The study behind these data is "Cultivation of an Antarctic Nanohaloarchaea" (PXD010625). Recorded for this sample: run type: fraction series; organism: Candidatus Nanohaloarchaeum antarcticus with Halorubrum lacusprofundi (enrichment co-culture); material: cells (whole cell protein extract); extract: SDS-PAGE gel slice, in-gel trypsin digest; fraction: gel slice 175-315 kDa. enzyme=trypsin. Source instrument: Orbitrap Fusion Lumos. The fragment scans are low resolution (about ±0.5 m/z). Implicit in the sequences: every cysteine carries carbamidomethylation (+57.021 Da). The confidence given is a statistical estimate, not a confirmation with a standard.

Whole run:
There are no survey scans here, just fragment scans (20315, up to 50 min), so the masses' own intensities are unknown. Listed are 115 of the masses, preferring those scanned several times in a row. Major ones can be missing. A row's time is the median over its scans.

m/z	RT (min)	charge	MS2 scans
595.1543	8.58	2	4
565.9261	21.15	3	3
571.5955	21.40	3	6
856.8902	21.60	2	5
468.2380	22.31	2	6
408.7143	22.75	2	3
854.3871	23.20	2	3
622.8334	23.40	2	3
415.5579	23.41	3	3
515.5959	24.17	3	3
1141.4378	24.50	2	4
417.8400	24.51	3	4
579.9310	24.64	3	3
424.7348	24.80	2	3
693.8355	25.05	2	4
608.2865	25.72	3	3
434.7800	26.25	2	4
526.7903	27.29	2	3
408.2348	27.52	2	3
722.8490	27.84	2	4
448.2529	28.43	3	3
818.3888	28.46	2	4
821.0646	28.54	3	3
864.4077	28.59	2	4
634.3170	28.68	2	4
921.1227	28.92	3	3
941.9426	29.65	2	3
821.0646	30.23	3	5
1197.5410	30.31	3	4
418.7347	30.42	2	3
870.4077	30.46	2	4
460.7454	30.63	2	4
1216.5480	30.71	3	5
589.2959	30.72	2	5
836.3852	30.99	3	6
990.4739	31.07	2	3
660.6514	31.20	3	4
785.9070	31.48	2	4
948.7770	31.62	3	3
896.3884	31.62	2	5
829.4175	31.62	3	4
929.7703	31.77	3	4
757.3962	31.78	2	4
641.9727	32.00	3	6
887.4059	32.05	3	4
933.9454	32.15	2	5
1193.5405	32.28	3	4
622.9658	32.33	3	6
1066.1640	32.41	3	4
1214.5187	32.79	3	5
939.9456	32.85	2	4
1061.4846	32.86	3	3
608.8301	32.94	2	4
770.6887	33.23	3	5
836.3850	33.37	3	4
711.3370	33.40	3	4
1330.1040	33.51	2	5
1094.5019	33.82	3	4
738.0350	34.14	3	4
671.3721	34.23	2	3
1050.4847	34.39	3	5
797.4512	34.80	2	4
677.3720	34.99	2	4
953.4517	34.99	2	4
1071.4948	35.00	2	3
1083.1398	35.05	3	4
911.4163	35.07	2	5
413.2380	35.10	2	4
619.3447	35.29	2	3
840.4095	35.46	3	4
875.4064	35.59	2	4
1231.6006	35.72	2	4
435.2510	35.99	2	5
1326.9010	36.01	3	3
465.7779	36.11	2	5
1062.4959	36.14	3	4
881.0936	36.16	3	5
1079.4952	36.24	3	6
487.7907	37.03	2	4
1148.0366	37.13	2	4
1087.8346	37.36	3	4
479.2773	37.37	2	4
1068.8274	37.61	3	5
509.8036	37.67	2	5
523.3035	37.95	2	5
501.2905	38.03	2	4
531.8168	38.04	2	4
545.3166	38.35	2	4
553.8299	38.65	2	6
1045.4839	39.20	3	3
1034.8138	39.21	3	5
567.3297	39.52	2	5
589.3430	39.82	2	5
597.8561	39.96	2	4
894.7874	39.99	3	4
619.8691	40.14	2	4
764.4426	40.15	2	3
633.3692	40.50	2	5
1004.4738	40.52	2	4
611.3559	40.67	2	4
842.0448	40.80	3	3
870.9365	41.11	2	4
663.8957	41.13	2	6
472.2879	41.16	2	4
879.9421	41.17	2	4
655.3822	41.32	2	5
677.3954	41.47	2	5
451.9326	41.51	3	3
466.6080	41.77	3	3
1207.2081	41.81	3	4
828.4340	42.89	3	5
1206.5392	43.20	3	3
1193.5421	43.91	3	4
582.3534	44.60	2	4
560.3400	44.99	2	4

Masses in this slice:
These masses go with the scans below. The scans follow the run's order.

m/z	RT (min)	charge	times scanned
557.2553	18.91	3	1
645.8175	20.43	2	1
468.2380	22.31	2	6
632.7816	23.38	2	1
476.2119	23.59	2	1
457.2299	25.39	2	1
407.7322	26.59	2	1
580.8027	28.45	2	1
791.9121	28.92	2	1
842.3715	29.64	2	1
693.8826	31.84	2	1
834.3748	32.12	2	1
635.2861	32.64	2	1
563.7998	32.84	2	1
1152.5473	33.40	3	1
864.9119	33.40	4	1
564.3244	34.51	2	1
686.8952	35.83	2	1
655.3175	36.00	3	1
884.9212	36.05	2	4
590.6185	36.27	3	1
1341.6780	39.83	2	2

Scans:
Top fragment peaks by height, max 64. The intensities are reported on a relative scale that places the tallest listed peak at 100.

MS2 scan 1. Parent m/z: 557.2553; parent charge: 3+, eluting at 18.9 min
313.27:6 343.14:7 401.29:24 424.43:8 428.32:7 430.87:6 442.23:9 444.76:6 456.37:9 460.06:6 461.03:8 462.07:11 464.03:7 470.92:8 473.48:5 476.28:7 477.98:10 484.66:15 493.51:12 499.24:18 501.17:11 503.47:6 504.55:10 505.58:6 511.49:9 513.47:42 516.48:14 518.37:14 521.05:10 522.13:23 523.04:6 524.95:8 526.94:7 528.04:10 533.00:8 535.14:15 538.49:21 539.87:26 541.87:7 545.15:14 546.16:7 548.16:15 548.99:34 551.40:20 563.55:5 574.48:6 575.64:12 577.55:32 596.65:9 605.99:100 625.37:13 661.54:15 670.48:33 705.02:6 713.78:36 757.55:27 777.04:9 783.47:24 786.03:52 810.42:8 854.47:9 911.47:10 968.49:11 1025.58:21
Peptide call: VGSSEGGAGGGAASSHPER 99%
Assigned peaks:
y3	401.29
y4	538.49
y5	625.37
y7	783.47
y8	854.47
y9	911.47
y9^2	456.37
y10	968.49
y10^2	484.66
y11	1025.58
y11^2	513.47
y12^2	548.99
y13^2	577.55
y14^2	605.99
y15^2	670.48
y16^2	713.78
y17^2	757.55
y18^2	786.03
y15-H2O^2	661.54
y16-H2O^2	705.02
y18-H2O^2	777.04
b5-H2O	442.23
b6-H2O	499.24
precursor-H2O^3	551.40

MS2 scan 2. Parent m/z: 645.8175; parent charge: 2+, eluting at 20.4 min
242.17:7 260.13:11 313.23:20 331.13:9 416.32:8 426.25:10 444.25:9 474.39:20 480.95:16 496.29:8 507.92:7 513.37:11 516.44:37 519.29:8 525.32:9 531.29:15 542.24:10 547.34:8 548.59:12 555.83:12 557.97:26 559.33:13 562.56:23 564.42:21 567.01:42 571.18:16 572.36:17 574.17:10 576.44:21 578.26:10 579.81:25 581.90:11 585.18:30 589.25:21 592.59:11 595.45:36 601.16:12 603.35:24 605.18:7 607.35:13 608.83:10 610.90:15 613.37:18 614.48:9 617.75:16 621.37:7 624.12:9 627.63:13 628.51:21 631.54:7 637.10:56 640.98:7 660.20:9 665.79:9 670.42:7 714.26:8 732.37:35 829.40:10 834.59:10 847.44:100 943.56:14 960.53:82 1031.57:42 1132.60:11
Peptide call: TGTALDEEGKNR 99%
Assigned peaks:
y4	474.39
y5	603.35
y6	732.37
y7	847.44
y8	960.53
y8^2	480.95
y9	1031.57
y9^2	516.44
y10	1132.60
y10^2	567.01
y11^2	595.45
b3	260.13
b4	331.13
b5	444.25
b6	559.33
y6-H2O	714.26
y7-H2O	829.40
b3-H2O	242.17
b4-H2O	313.23
b5-H2O	426.25
b7-H2O	670.42
a5	416.32
a6	531.29
precursor-H2O^2	637.10

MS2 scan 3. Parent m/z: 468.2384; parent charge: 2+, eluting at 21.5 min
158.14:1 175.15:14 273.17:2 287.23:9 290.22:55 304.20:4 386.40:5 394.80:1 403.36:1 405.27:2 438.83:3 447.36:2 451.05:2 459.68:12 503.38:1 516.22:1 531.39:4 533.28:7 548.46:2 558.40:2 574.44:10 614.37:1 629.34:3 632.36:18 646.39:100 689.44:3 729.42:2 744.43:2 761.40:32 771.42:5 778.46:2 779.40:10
Peptide call: FRVQDDR 99%
Assigned peaks:
y1	175.15
y2	290.22
y3	405.27
y4	533.28
y5	632.36
b2	304.20
b4	531.39
b5	646.39
b6	761.40
y2-NH3	273.17
y5-H2O	614.37
y6-NH3	771.42
b2-NH3	287.23
b5-NH3	629.34
b6-NH3	744.43

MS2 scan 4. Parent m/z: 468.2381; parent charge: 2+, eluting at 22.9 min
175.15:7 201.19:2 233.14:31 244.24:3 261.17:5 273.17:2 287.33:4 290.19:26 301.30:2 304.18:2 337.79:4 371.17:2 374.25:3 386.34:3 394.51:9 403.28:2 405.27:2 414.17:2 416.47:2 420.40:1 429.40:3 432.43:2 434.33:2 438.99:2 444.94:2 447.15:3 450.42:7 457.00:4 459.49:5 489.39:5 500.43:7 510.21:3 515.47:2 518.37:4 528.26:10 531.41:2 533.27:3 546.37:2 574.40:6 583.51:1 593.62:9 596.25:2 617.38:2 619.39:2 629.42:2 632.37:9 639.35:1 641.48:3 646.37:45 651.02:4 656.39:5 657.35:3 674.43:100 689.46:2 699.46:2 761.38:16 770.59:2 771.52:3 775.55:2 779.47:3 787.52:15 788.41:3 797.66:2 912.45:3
The same precursor as scan 3. Recurring here: scan 3's b5, b6, y1, y2, y4 and y5.
Peptide call: FRVQDDR 99%
Assigned peaks:
y1	175.15
y2	290.19
y4	533.27
y5	632.37
y6^2	394.51
b3	403.28
b5	646.37
b6	761.38
b2-NH3	287.33
b3-NH3	386.34

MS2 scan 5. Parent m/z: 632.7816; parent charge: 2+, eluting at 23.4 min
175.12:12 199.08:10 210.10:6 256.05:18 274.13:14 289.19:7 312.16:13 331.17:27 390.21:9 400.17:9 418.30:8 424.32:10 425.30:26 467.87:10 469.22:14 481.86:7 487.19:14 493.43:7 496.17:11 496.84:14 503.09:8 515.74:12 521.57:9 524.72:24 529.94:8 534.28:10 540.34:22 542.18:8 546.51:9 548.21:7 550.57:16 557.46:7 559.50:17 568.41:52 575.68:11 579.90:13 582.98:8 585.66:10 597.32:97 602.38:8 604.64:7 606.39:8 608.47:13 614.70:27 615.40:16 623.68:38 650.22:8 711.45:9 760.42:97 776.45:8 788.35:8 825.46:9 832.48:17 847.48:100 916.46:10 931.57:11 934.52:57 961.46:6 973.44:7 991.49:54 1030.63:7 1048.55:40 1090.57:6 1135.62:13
Peptide call: (ac)-SSGGSSYGDIHR 99%
Assigned peaks:
y1	175.12
y2	312.16
y3	425.30
y4	540.34
y5	597.32
y6	760.42
y7	847.48
y7^2	424.32
y8	934.52
y8^2	467.87
y9	991.49
y10	1048.55
y10^2	524.72
y11	1135.62
y11^2	568.41
b3	274.13
b4	331.17
b5	418.30
b11	1090.57
y8-H2O	916.46
y9-H2O	973.44
y10-H2O	1030.63
b2-H2O	199.08
b3-H2O	256.05
b5-H2O	400.17
b6-H2O	487.19
b7-H2O	650.22
a5	390.21
precursor-H2O^2	623.68

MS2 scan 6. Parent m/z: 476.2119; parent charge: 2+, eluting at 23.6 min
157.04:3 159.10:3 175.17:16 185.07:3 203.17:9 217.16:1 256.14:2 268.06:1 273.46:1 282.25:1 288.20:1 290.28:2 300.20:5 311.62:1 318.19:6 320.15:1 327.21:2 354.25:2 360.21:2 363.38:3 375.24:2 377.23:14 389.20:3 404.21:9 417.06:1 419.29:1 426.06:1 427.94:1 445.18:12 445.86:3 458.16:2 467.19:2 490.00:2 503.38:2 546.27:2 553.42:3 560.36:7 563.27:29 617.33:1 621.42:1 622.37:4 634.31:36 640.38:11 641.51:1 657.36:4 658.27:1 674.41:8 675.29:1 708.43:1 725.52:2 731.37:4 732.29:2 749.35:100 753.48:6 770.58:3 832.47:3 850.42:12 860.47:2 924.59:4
Peptide call: TTDAWSDR 99%
Assigned peaks:
y3	377.23
y4	563.27
y5	634.31
y6	749.35
y7	850.42
b2	203.17
b3	318.19
b4	389.20
y3-NH3	360.21
y6-H2O	731.37
y7-H2O	832.47
b2-H2O	185.07
b3-H2O	300.20
y1 or a2	175.17
imm W	159.10

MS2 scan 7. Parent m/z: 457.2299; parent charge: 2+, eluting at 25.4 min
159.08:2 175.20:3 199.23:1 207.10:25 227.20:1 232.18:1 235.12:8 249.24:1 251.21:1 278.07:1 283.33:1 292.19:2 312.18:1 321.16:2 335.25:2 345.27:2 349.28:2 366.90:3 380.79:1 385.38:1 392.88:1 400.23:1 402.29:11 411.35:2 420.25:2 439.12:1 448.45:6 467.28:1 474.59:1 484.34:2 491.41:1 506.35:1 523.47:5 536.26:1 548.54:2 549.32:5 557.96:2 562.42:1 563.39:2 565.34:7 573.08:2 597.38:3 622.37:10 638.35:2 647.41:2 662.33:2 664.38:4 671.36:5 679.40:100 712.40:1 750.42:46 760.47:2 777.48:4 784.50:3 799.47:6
Peptide call: YAGGYGIGR 99%
Assigned peaks:
y1	175.20
y4	402.29
y5	565.34
y6	622.37
y7	679.40
y8	750.42
b2	235.12
b4	349.28
y7-NH3	662.33
b7-H2O	664.38
a2	207.10
precursor-H2O^2	448.45

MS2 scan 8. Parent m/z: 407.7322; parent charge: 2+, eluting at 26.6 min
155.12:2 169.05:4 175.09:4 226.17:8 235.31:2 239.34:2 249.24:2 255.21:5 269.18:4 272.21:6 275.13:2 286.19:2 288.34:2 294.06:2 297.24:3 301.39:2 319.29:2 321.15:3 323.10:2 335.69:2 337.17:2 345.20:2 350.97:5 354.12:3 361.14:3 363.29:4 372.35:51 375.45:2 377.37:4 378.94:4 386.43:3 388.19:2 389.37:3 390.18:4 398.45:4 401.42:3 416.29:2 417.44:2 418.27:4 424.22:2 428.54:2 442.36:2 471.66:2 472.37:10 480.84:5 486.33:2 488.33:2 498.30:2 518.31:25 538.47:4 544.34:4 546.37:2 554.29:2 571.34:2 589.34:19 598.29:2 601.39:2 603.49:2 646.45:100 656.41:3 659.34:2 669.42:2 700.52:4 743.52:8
Peptide call: APGAFVPR 99%
Assigned peaks:
y1	175.09
y2	272.21
y4	518.31
y5	589.34
y6	646.45
y7	743.52
y7^2	372.35
b2	169.05
b3	226.17
b4	297.24
y2-NH3	255.21

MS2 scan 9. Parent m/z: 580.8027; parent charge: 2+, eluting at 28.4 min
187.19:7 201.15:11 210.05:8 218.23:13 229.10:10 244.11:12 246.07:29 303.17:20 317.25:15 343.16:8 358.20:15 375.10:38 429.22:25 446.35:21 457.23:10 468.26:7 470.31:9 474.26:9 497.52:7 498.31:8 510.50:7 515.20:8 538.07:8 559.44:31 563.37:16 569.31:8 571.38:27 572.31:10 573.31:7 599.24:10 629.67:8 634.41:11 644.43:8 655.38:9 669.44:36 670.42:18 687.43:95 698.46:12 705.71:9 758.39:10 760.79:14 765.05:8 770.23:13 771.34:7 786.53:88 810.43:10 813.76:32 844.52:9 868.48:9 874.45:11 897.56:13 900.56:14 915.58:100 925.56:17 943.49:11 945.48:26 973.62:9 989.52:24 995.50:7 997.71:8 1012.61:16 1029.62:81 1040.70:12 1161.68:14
Peptide call: MNEVQLEVAK 99%
Assigned peaks:
y2	218.23
y3	317.25
y4	446.35
y5	559.44
y6	687.43
y7	786.53
y8	915.58
y9	1029.62
y9^2	515.20
b2	246.07
b3	375.10
b4	474.26
b7	844.52
b8	943.49
y2-NH3	201.15
y8-H2O	897.56
y9-NH3	1012.61
b2-NH3	229.10
b3-NH3	358.20
b4-NH3	457.23
b6-NH3	698.46
b8-H2O	925.56

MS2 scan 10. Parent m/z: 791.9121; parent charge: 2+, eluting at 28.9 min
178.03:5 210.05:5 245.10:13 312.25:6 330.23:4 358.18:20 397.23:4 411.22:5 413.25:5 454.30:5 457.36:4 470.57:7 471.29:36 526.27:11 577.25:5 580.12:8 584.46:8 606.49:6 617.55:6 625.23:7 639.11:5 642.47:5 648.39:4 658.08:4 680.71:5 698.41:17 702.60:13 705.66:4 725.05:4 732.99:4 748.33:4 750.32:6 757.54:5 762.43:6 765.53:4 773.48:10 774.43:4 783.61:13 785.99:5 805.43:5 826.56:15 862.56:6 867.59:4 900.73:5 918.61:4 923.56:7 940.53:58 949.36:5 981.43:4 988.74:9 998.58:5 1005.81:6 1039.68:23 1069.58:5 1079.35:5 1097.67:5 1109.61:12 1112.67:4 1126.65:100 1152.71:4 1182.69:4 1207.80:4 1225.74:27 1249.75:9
Peptide call: EDIVSVNQNLPAQR 99%
Assigned peaks:
y4	471.29
y5	584.46
y6	698.41
y7	826.56
y8	940.53
y9	1039.68
y10	1126.65
y11	1225.74
b2	245.10
b3	358.18
b4	457.36
b7	757.54
b10	1112.67
y4-NH3	454.30
y8-NH3	923.56
y10-NH3	1109.61
b5-H2O	526.27
b8-H2O	867.59
b9-H2O	981.43
a3	330.23

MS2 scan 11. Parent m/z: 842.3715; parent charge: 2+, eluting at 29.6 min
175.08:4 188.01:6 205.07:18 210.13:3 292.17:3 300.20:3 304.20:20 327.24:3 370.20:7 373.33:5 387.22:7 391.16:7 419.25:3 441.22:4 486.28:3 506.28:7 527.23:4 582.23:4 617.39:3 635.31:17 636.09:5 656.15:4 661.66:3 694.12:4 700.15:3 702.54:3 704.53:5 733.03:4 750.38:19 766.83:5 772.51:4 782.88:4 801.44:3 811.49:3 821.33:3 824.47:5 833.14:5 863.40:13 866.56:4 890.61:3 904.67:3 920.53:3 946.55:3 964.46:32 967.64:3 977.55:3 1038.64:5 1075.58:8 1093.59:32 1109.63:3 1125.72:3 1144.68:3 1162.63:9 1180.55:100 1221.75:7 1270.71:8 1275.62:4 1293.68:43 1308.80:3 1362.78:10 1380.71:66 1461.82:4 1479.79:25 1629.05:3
Peptide call: GM(ox)VSLSETLDESDER 99%
Assigned peaks:
y1	175.08
y3	419.25
y4	506.28
y5	635.31
y6	750.38
y7	863.40
y8	964.46
y9	1093.59
y10	1180.55
y11	1293.68
y12	1380.71
y13	1479.79
b2	205.07
b4	391.16
b8	821.33
y5-H2O	617.39
y8-H2O	946.55
y9-H2O	1075.58
y10-H2O	1162.63
y11-H2O	1275.62
y13-H2O	1461.82
b4-H2O	373.33
b5-H2O	486.28
b3 or y2	304.20
y12-H2O or b13-H2O	1362.78

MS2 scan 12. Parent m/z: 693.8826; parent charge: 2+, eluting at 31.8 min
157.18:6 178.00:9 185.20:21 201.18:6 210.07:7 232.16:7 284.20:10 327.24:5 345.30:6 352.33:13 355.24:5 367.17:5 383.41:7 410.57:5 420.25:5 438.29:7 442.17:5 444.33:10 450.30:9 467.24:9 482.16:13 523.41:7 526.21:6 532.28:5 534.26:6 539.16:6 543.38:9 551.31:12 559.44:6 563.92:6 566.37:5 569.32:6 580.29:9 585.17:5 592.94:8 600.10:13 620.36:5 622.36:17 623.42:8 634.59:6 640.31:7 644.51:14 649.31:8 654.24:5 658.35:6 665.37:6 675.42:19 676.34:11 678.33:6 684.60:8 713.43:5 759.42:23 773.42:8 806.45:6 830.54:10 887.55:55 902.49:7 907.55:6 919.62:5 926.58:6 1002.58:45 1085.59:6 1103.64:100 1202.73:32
Peptide call: ALVTDGADTVVLGR 99%
Assigned peaks:
y2	232.16
y3	345.30
y4	444.33
y5	543.38
y6	644.51
y7	759.42
y8	830.54
y9	887.55
y10	1002.58
y11	1103.64
y12	1202.73
b2	185.20
b3	284.20
y3-H2O	327.24
y11-H2O	1085.59
y12-H2O^2	592.94

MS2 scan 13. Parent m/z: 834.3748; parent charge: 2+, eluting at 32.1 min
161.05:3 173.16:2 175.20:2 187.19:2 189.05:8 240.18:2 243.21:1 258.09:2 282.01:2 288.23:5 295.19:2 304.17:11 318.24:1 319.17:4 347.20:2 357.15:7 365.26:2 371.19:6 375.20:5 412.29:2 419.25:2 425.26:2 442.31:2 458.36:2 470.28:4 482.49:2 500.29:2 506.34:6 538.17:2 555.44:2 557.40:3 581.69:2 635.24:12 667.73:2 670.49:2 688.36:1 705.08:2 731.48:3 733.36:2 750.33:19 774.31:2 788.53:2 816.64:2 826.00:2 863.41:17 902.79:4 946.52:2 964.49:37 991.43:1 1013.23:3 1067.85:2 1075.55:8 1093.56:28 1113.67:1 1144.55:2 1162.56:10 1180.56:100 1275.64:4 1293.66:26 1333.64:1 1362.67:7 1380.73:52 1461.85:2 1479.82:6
Relative to scan 11, this peptide measures about 15.99 Da lighter. Recurring here: that scan's y6, y7, y8, y9, y10, y11, y12 and y13. Shifted by that mass: that scan's b2 to 189.05, b4 to 375.20.
Peptide call: GMVSLSETLDESDER 99%
Assigned peaks:
y1	175.20
y2	304.17
y3	419.25
y4	506.34
y5	635.24
y6	750.33
y7	863.41
y8	964.49
y9	1093.56
y10	1180.56
y11	1293.66
y12	1380.73
y13	1479.82
b2	189.05
b3	288.23
b4	375.20
b11	1162.56
y8-H2O	946.52
y9-H2O	1075.55
y11-H2O	1275.64
y12-H2O	1362.67
y13-H2O^2	731.48
b4-H2O	357.15
b5-H2O	470.28
b6-H2O	557.40
b11-H2O	1144.55
a2	161.05

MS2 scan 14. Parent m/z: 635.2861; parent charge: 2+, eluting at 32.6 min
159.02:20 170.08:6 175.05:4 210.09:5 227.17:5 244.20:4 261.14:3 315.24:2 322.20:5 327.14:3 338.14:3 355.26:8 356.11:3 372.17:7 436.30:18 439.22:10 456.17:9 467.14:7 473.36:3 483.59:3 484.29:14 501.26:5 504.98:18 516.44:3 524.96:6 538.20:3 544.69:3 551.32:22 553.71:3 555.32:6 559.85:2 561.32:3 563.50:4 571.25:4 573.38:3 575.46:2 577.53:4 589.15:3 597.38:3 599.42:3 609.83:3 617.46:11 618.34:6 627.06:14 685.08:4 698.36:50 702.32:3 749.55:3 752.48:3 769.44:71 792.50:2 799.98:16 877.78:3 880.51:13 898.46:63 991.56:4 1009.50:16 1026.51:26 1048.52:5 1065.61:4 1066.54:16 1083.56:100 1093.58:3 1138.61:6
Peptide call: WGQEAFDNFR 99%
Assigned peaks:
y1	175.05
y2	322.20
y3	436.30
y4	551.32
y5	698.36
y6	769.44
y7	898.46
y8	1026.51
y9	1083.56
b2	244.20
b3	372.17
b4	501.26
y6-NH3	752.48
y7-H2O	880.51
y8-NH3	1009.50
y8-H2O^2	504.98
y9-H2O	1065.61
y9-NH3	1066.54
b3-NH3	355.26
b4-NH3	484.29
b5-NH3	555.32
b6-NH3	702.32
a4	473.36

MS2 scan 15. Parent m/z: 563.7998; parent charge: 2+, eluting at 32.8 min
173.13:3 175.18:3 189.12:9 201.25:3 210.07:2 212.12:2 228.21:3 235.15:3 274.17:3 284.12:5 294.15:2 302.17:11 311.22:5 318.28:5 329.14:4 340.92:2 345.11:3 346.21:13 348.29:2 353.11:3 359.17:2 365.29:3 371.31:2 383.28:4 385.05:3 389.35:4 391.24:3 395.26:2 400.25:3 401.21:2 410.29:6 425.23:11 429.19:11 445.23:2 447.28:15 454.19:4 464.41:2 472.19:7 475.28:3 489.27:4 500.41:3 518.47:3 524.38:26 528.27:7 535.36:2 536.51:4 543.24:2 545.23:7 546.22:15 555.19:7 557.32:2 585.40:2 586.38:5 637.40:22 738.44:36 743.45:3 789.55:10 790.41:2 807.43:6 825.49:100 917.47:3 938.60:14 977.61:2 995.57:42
Peptide call: MGISTIVSYR 99%
Assigned peaks:
y1	175.18
y3	425.23
y4	524.38
y5	637.40
y6	738.44
y7	825.49
y8	938.60
y9	995.57
b2	189.12
b3	302.17
b4	389.35
b8	789.55
y7-H2O	807.43
y9-H2O	977.61
b3-H2O	284.12
b4-H2O	371.31
b5-H2O	472.19
b6-H2O	585.40
a3	274.17
b8 iso1	790.41

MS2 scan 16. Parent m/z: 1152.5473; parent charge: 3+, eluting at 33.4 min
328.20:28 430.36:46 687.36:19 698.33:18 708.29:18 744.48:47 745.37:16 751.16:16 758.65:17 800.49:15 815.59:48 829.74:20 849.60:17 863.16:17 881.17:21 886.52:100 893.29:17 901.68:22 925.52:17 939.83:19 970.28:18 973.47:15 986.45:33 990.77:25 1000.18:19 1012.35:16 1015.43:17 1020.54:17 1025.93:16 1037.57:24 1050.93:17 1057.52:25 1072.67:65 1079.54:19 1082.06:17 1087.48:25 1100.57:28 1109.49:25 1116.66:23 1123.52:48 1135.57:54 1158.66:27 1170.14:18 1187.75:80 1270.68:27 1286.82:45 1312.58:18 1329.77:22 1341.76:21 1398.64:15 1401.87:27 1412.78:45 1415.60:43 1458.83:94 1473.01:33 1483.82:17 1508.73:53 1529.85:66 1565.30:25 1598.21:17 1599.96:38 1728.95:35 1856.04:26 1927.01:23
Peptide call: AQQIADTAGEREAAADEGAAAGDVDSVAAGAADIAAR 99%
Assigned peaks:
y4	430.36
y7	687.36
y8	744.48
y9	815.59
y10	886.52
y12	1072.67
y13	1187.75
y14	1286.82
y15	1401.87
y16	1458.83
y17	1529.85
y20	1728.95
y31^2	1415.60
y32^2	1473.01
b3	328.20
b12	1270.68
b13	1341.76
b14	1412.78
b15	1483.82
b18^2	893.29
b19	1856.04
b20	1927.01
b21-H2O^2	990.77
y8 iso1	745.37

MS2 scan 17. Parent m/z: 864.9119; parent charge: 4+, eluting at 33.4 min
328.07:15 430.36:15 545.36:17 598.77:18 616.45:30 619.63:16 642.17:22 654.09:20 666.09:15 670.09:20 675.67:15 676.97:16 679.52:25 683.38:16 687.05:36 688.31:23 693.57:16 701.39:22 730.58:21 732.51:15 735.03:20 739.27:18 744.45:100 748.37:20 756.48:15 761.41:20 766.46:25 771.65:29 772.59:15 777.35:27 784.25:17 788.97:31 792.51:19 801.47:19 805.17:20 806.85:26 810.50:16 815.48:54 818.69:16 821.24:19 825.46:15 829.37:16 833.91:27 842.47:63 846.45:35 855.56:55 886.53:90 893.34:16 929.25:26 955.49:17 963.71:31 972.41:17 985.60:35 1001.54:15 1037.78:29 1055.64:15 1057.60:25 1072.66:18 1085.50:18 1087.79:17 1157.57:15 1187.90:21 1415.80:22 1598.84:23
Peptide call: AQQIADTAGEREAAADEGAAAGDVDSVAAGAADIAAR at M+1 99%
Assigned peaks:
y4	430.36
y5	545.36
y6	616.45
y8	744.45
y9	815.48
y10	886.53
y11	985.60
y12	1072.66
y15^2	701.39
b3	328.07
b16	1598.84
b20^2	963.71
b23^2	1085.50
y12-NH3	1055.64

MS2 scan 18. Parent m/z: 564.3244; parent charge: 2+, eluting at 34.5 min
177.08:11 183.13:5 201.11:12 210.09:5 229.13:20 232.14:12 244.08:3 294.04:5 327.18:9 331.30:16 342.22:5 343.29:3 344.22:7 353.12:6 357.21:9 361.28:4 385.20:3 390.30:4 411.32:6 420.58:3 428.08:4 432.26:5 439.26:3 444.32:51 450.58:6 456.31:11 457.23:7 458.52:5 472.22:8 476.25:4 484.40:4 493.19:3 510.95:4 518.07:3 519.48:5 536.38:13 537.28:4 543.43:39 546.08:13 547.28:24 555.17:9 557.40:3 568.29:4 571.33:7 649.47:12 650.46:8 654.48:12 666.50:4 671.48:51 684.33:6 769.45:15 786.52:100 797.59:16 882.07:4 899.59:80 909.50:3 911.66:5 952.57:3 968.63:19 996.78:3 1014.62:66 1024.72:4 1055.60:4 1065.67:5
Peptide call: IDIDQVIVGR 99%
Assigned peaks:
y2	232.14
y3	331.30
y4	444.32
y5	543.43
y6	671.48
y7	786.52
y8	899.59
y9	1014.62
b2	229.13
b3	342.22
b6	684.33
b7	797.59
y6-NH3	654.48
y7-NH3	769.45
b4-H2O	439.26
b5-NH3	568.29
b6-H2O	666.50
a2	201.11
precursor-H2O^2	555.17

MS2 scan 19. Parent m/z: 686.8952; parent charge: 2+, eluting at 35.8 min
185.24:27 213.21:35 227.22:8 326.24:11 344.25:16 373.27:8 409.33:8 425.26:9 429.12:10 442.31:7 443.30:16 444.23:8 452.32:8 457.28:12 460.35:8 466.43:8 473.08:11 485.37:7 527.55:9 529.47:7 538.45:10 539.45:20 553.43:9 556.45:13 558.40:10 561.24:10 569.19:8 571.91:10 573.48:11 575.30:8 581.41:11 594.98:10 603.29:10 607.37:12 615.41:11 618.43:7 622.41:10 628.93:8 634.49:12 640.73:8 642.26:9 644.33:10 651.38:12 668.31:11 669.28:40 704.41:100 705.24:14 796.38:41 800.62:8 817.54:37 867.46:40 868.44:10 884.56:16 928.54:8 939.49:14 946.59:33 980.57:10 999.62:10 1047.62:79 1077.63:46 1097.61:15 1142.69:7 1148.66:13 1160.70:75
Peptide call: IVITELPFQANK 99%
Assigned peaks:
y4	460.35
y5	607.37
y6	704.41
y7	817.54
y8	946.59
y9	1047.62
y10	1160.70
b2	213.21
b3	326.24
b5	556.45
y4-H2O	442.31
y4-NH3	443.30
y7-NH3	800.62
y8-H2O	928.54
y10-H2O	1142.69
b5-H2O	538.45
b6-H2O	651.38
a2	185.24
y6 iso1	705.24

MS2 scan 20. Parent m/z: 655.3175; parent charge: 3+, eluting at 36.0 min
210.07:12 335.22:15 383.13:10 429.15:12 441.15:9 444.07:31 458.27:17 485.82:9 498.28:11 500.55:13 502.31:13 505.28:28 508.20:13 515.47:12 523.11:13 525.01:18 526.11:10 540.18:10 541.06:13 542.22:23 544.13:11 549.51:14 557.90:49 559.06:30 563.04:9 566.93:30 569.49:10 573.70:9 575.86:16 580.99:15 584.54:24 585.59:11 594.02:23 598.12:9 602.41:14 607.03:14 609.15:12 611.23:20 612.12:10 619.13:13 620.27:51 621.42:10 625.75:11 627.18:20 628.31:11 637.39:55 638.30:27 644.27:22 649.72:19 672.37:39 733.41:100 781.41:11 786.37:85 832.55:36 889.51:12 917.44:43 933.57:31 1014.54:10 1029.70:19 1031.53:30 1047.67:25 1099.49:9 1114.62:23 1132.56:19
Peptide call: DRDDGLNMNTVLDGITSK 99%
Assigned peaks:
y3	335.22
y5	505.28
y6	620.27
y7	733.41
y8	832.55
y9	933.57
y10	1047.67
b4	502.31
b6	672.37
b7	786.37
b8	917.44
b9	1031.53
b10	1132.56
b10^2	566.93
b5-NH3	542.22
b10-H2O^2	557.90
y6 iso1	621.42

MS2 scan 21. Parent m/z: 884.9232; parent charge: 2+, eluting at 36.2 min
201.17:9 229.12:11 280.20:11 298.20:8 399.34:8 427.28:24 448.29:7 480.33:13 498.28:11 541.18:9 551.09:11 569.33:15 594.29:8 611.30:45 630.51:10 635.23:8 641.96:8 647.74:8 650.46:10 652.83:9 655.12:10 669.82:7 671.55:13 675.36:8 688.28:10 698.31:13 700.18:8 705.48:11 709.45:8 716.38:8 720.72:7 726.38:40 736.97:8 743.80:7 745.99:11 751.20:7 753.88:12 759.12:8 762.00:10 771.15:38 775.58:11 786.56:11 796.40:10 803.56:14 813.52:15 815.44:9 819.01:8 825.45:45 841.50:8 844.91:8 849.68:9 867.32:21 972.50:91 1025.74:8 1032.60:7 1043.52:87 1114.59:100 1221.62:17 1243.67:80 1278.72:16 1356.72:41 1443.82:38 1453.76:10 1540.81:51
Peptide call: VEPSLEAAFVDYGSER 99%
Assigned peaks:
y4	448.29
y5	611.30
y6	726.38
y7	825.45
y8	972.50
y9	1043.52
y10	1114.59
y11	1243.67
y12	1356.72
y13	1443.82
y14	1540.81
y14^2	771.15
b2	229.12
y5-NH3	594.29
y12-H2O^2	669.82
y14-H2O^2	762.00
b10-H2O	1025.74
a2	201.17
a3	298.20
a5	498.28
b7-NH3 or y6-NH3	709.45

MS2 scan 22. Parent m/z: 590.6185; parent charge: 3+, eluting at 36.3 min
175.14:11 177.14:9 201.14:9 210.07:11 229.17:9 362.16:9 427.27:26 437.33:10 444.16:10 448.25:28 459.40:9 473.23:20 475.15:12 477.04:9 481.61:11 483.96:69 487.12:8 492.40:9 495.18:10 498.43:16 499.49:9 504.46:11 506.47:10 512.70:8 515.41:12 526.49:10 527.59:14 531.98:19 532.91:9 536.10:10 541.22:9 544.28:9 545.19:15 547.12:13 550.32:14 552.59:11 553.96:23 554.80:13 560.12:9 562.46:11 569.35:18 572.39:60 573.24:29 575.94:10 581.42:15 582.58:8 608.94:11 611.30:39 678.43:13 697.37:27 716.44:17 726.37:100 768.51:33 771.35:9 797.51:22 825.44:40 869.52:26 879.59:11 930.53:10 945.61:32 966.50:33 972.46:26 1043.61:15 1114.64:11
Peptide call: VEPSLEAAFVDYGSER at M+1 99%
Assigned peaks:
y1	175.14
y4	448.25
y5	611.30
y6	726.37
y7	825.44
y8	972.46
y8^2	487.12
y10	1114.64
b2	229.17
b5	526.49
b8	797.51
a2	201.14
b10 or y9	1043.61

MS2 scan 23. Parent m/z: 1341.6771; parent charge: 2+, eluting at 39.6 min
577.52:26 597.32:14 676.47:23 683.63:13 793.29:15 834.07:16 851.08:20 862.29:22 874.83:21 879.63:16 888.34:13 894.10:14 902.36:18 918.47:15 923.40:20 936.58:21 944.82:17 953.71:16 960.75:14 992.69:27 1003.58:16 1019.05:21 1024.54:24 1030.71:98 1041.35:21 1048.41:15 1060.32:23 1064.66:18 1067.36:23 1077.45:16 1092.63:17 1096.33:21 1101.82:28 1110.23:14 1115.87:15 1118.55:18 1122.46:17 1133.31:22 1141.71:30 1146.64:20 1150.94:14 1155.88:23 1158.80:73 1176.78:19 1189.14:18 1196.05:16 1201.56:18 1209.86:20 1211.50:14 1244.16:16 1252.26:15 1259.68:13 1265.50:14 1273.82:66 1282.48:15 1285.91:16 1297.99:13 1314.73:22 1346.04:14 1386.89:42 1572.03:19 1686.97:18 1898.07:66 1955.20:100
Peptide call: no confident match

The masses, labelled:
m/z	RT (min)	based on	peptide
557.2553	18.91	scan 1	VGSSEGGAGGGAASSHPER
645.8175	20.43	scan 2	TGTALDEEGKNR
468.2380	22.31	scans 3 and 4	FRVQDDR
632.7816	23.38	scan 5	(ac)-SSGGSSYGDIHR
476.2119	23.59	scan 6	TTDAWSDR
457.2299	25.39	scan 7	YAGGYGIGR
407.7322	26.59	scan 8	APGAFVPR
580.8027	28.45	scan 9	MNEVQLEVAK
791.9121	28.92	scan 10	EDIVSVNQNLPAQR
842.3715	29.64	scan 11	GM(ox)VSLSETLDESDER
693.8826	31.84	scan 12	ALVTDGADTVVLGR
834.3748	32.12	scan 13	GMVSLSETLDESDER
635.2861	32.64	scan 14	WGQEAFDNFR
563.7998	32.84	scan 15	MGISTIVSYR
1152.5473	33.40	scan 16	AQQIADTAGEREAAADEGAAAGDVDSVAAGAADIAAR
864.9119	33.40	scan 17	AQQIADTAGEREAAADEGAAAGDVDSVAAGAADIAAR at M+1
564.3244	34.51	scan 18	IDIDQVIVGR
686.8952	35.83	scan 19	IVITELPFQANK
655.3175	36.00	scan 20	DRDDGLNMNTVLDGITSK
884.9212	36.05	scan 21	VEPSLEAAFVDYGSER
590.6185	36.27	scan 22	VEPSLEAAFVDYGSER at M+1
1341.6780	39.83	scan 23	unknown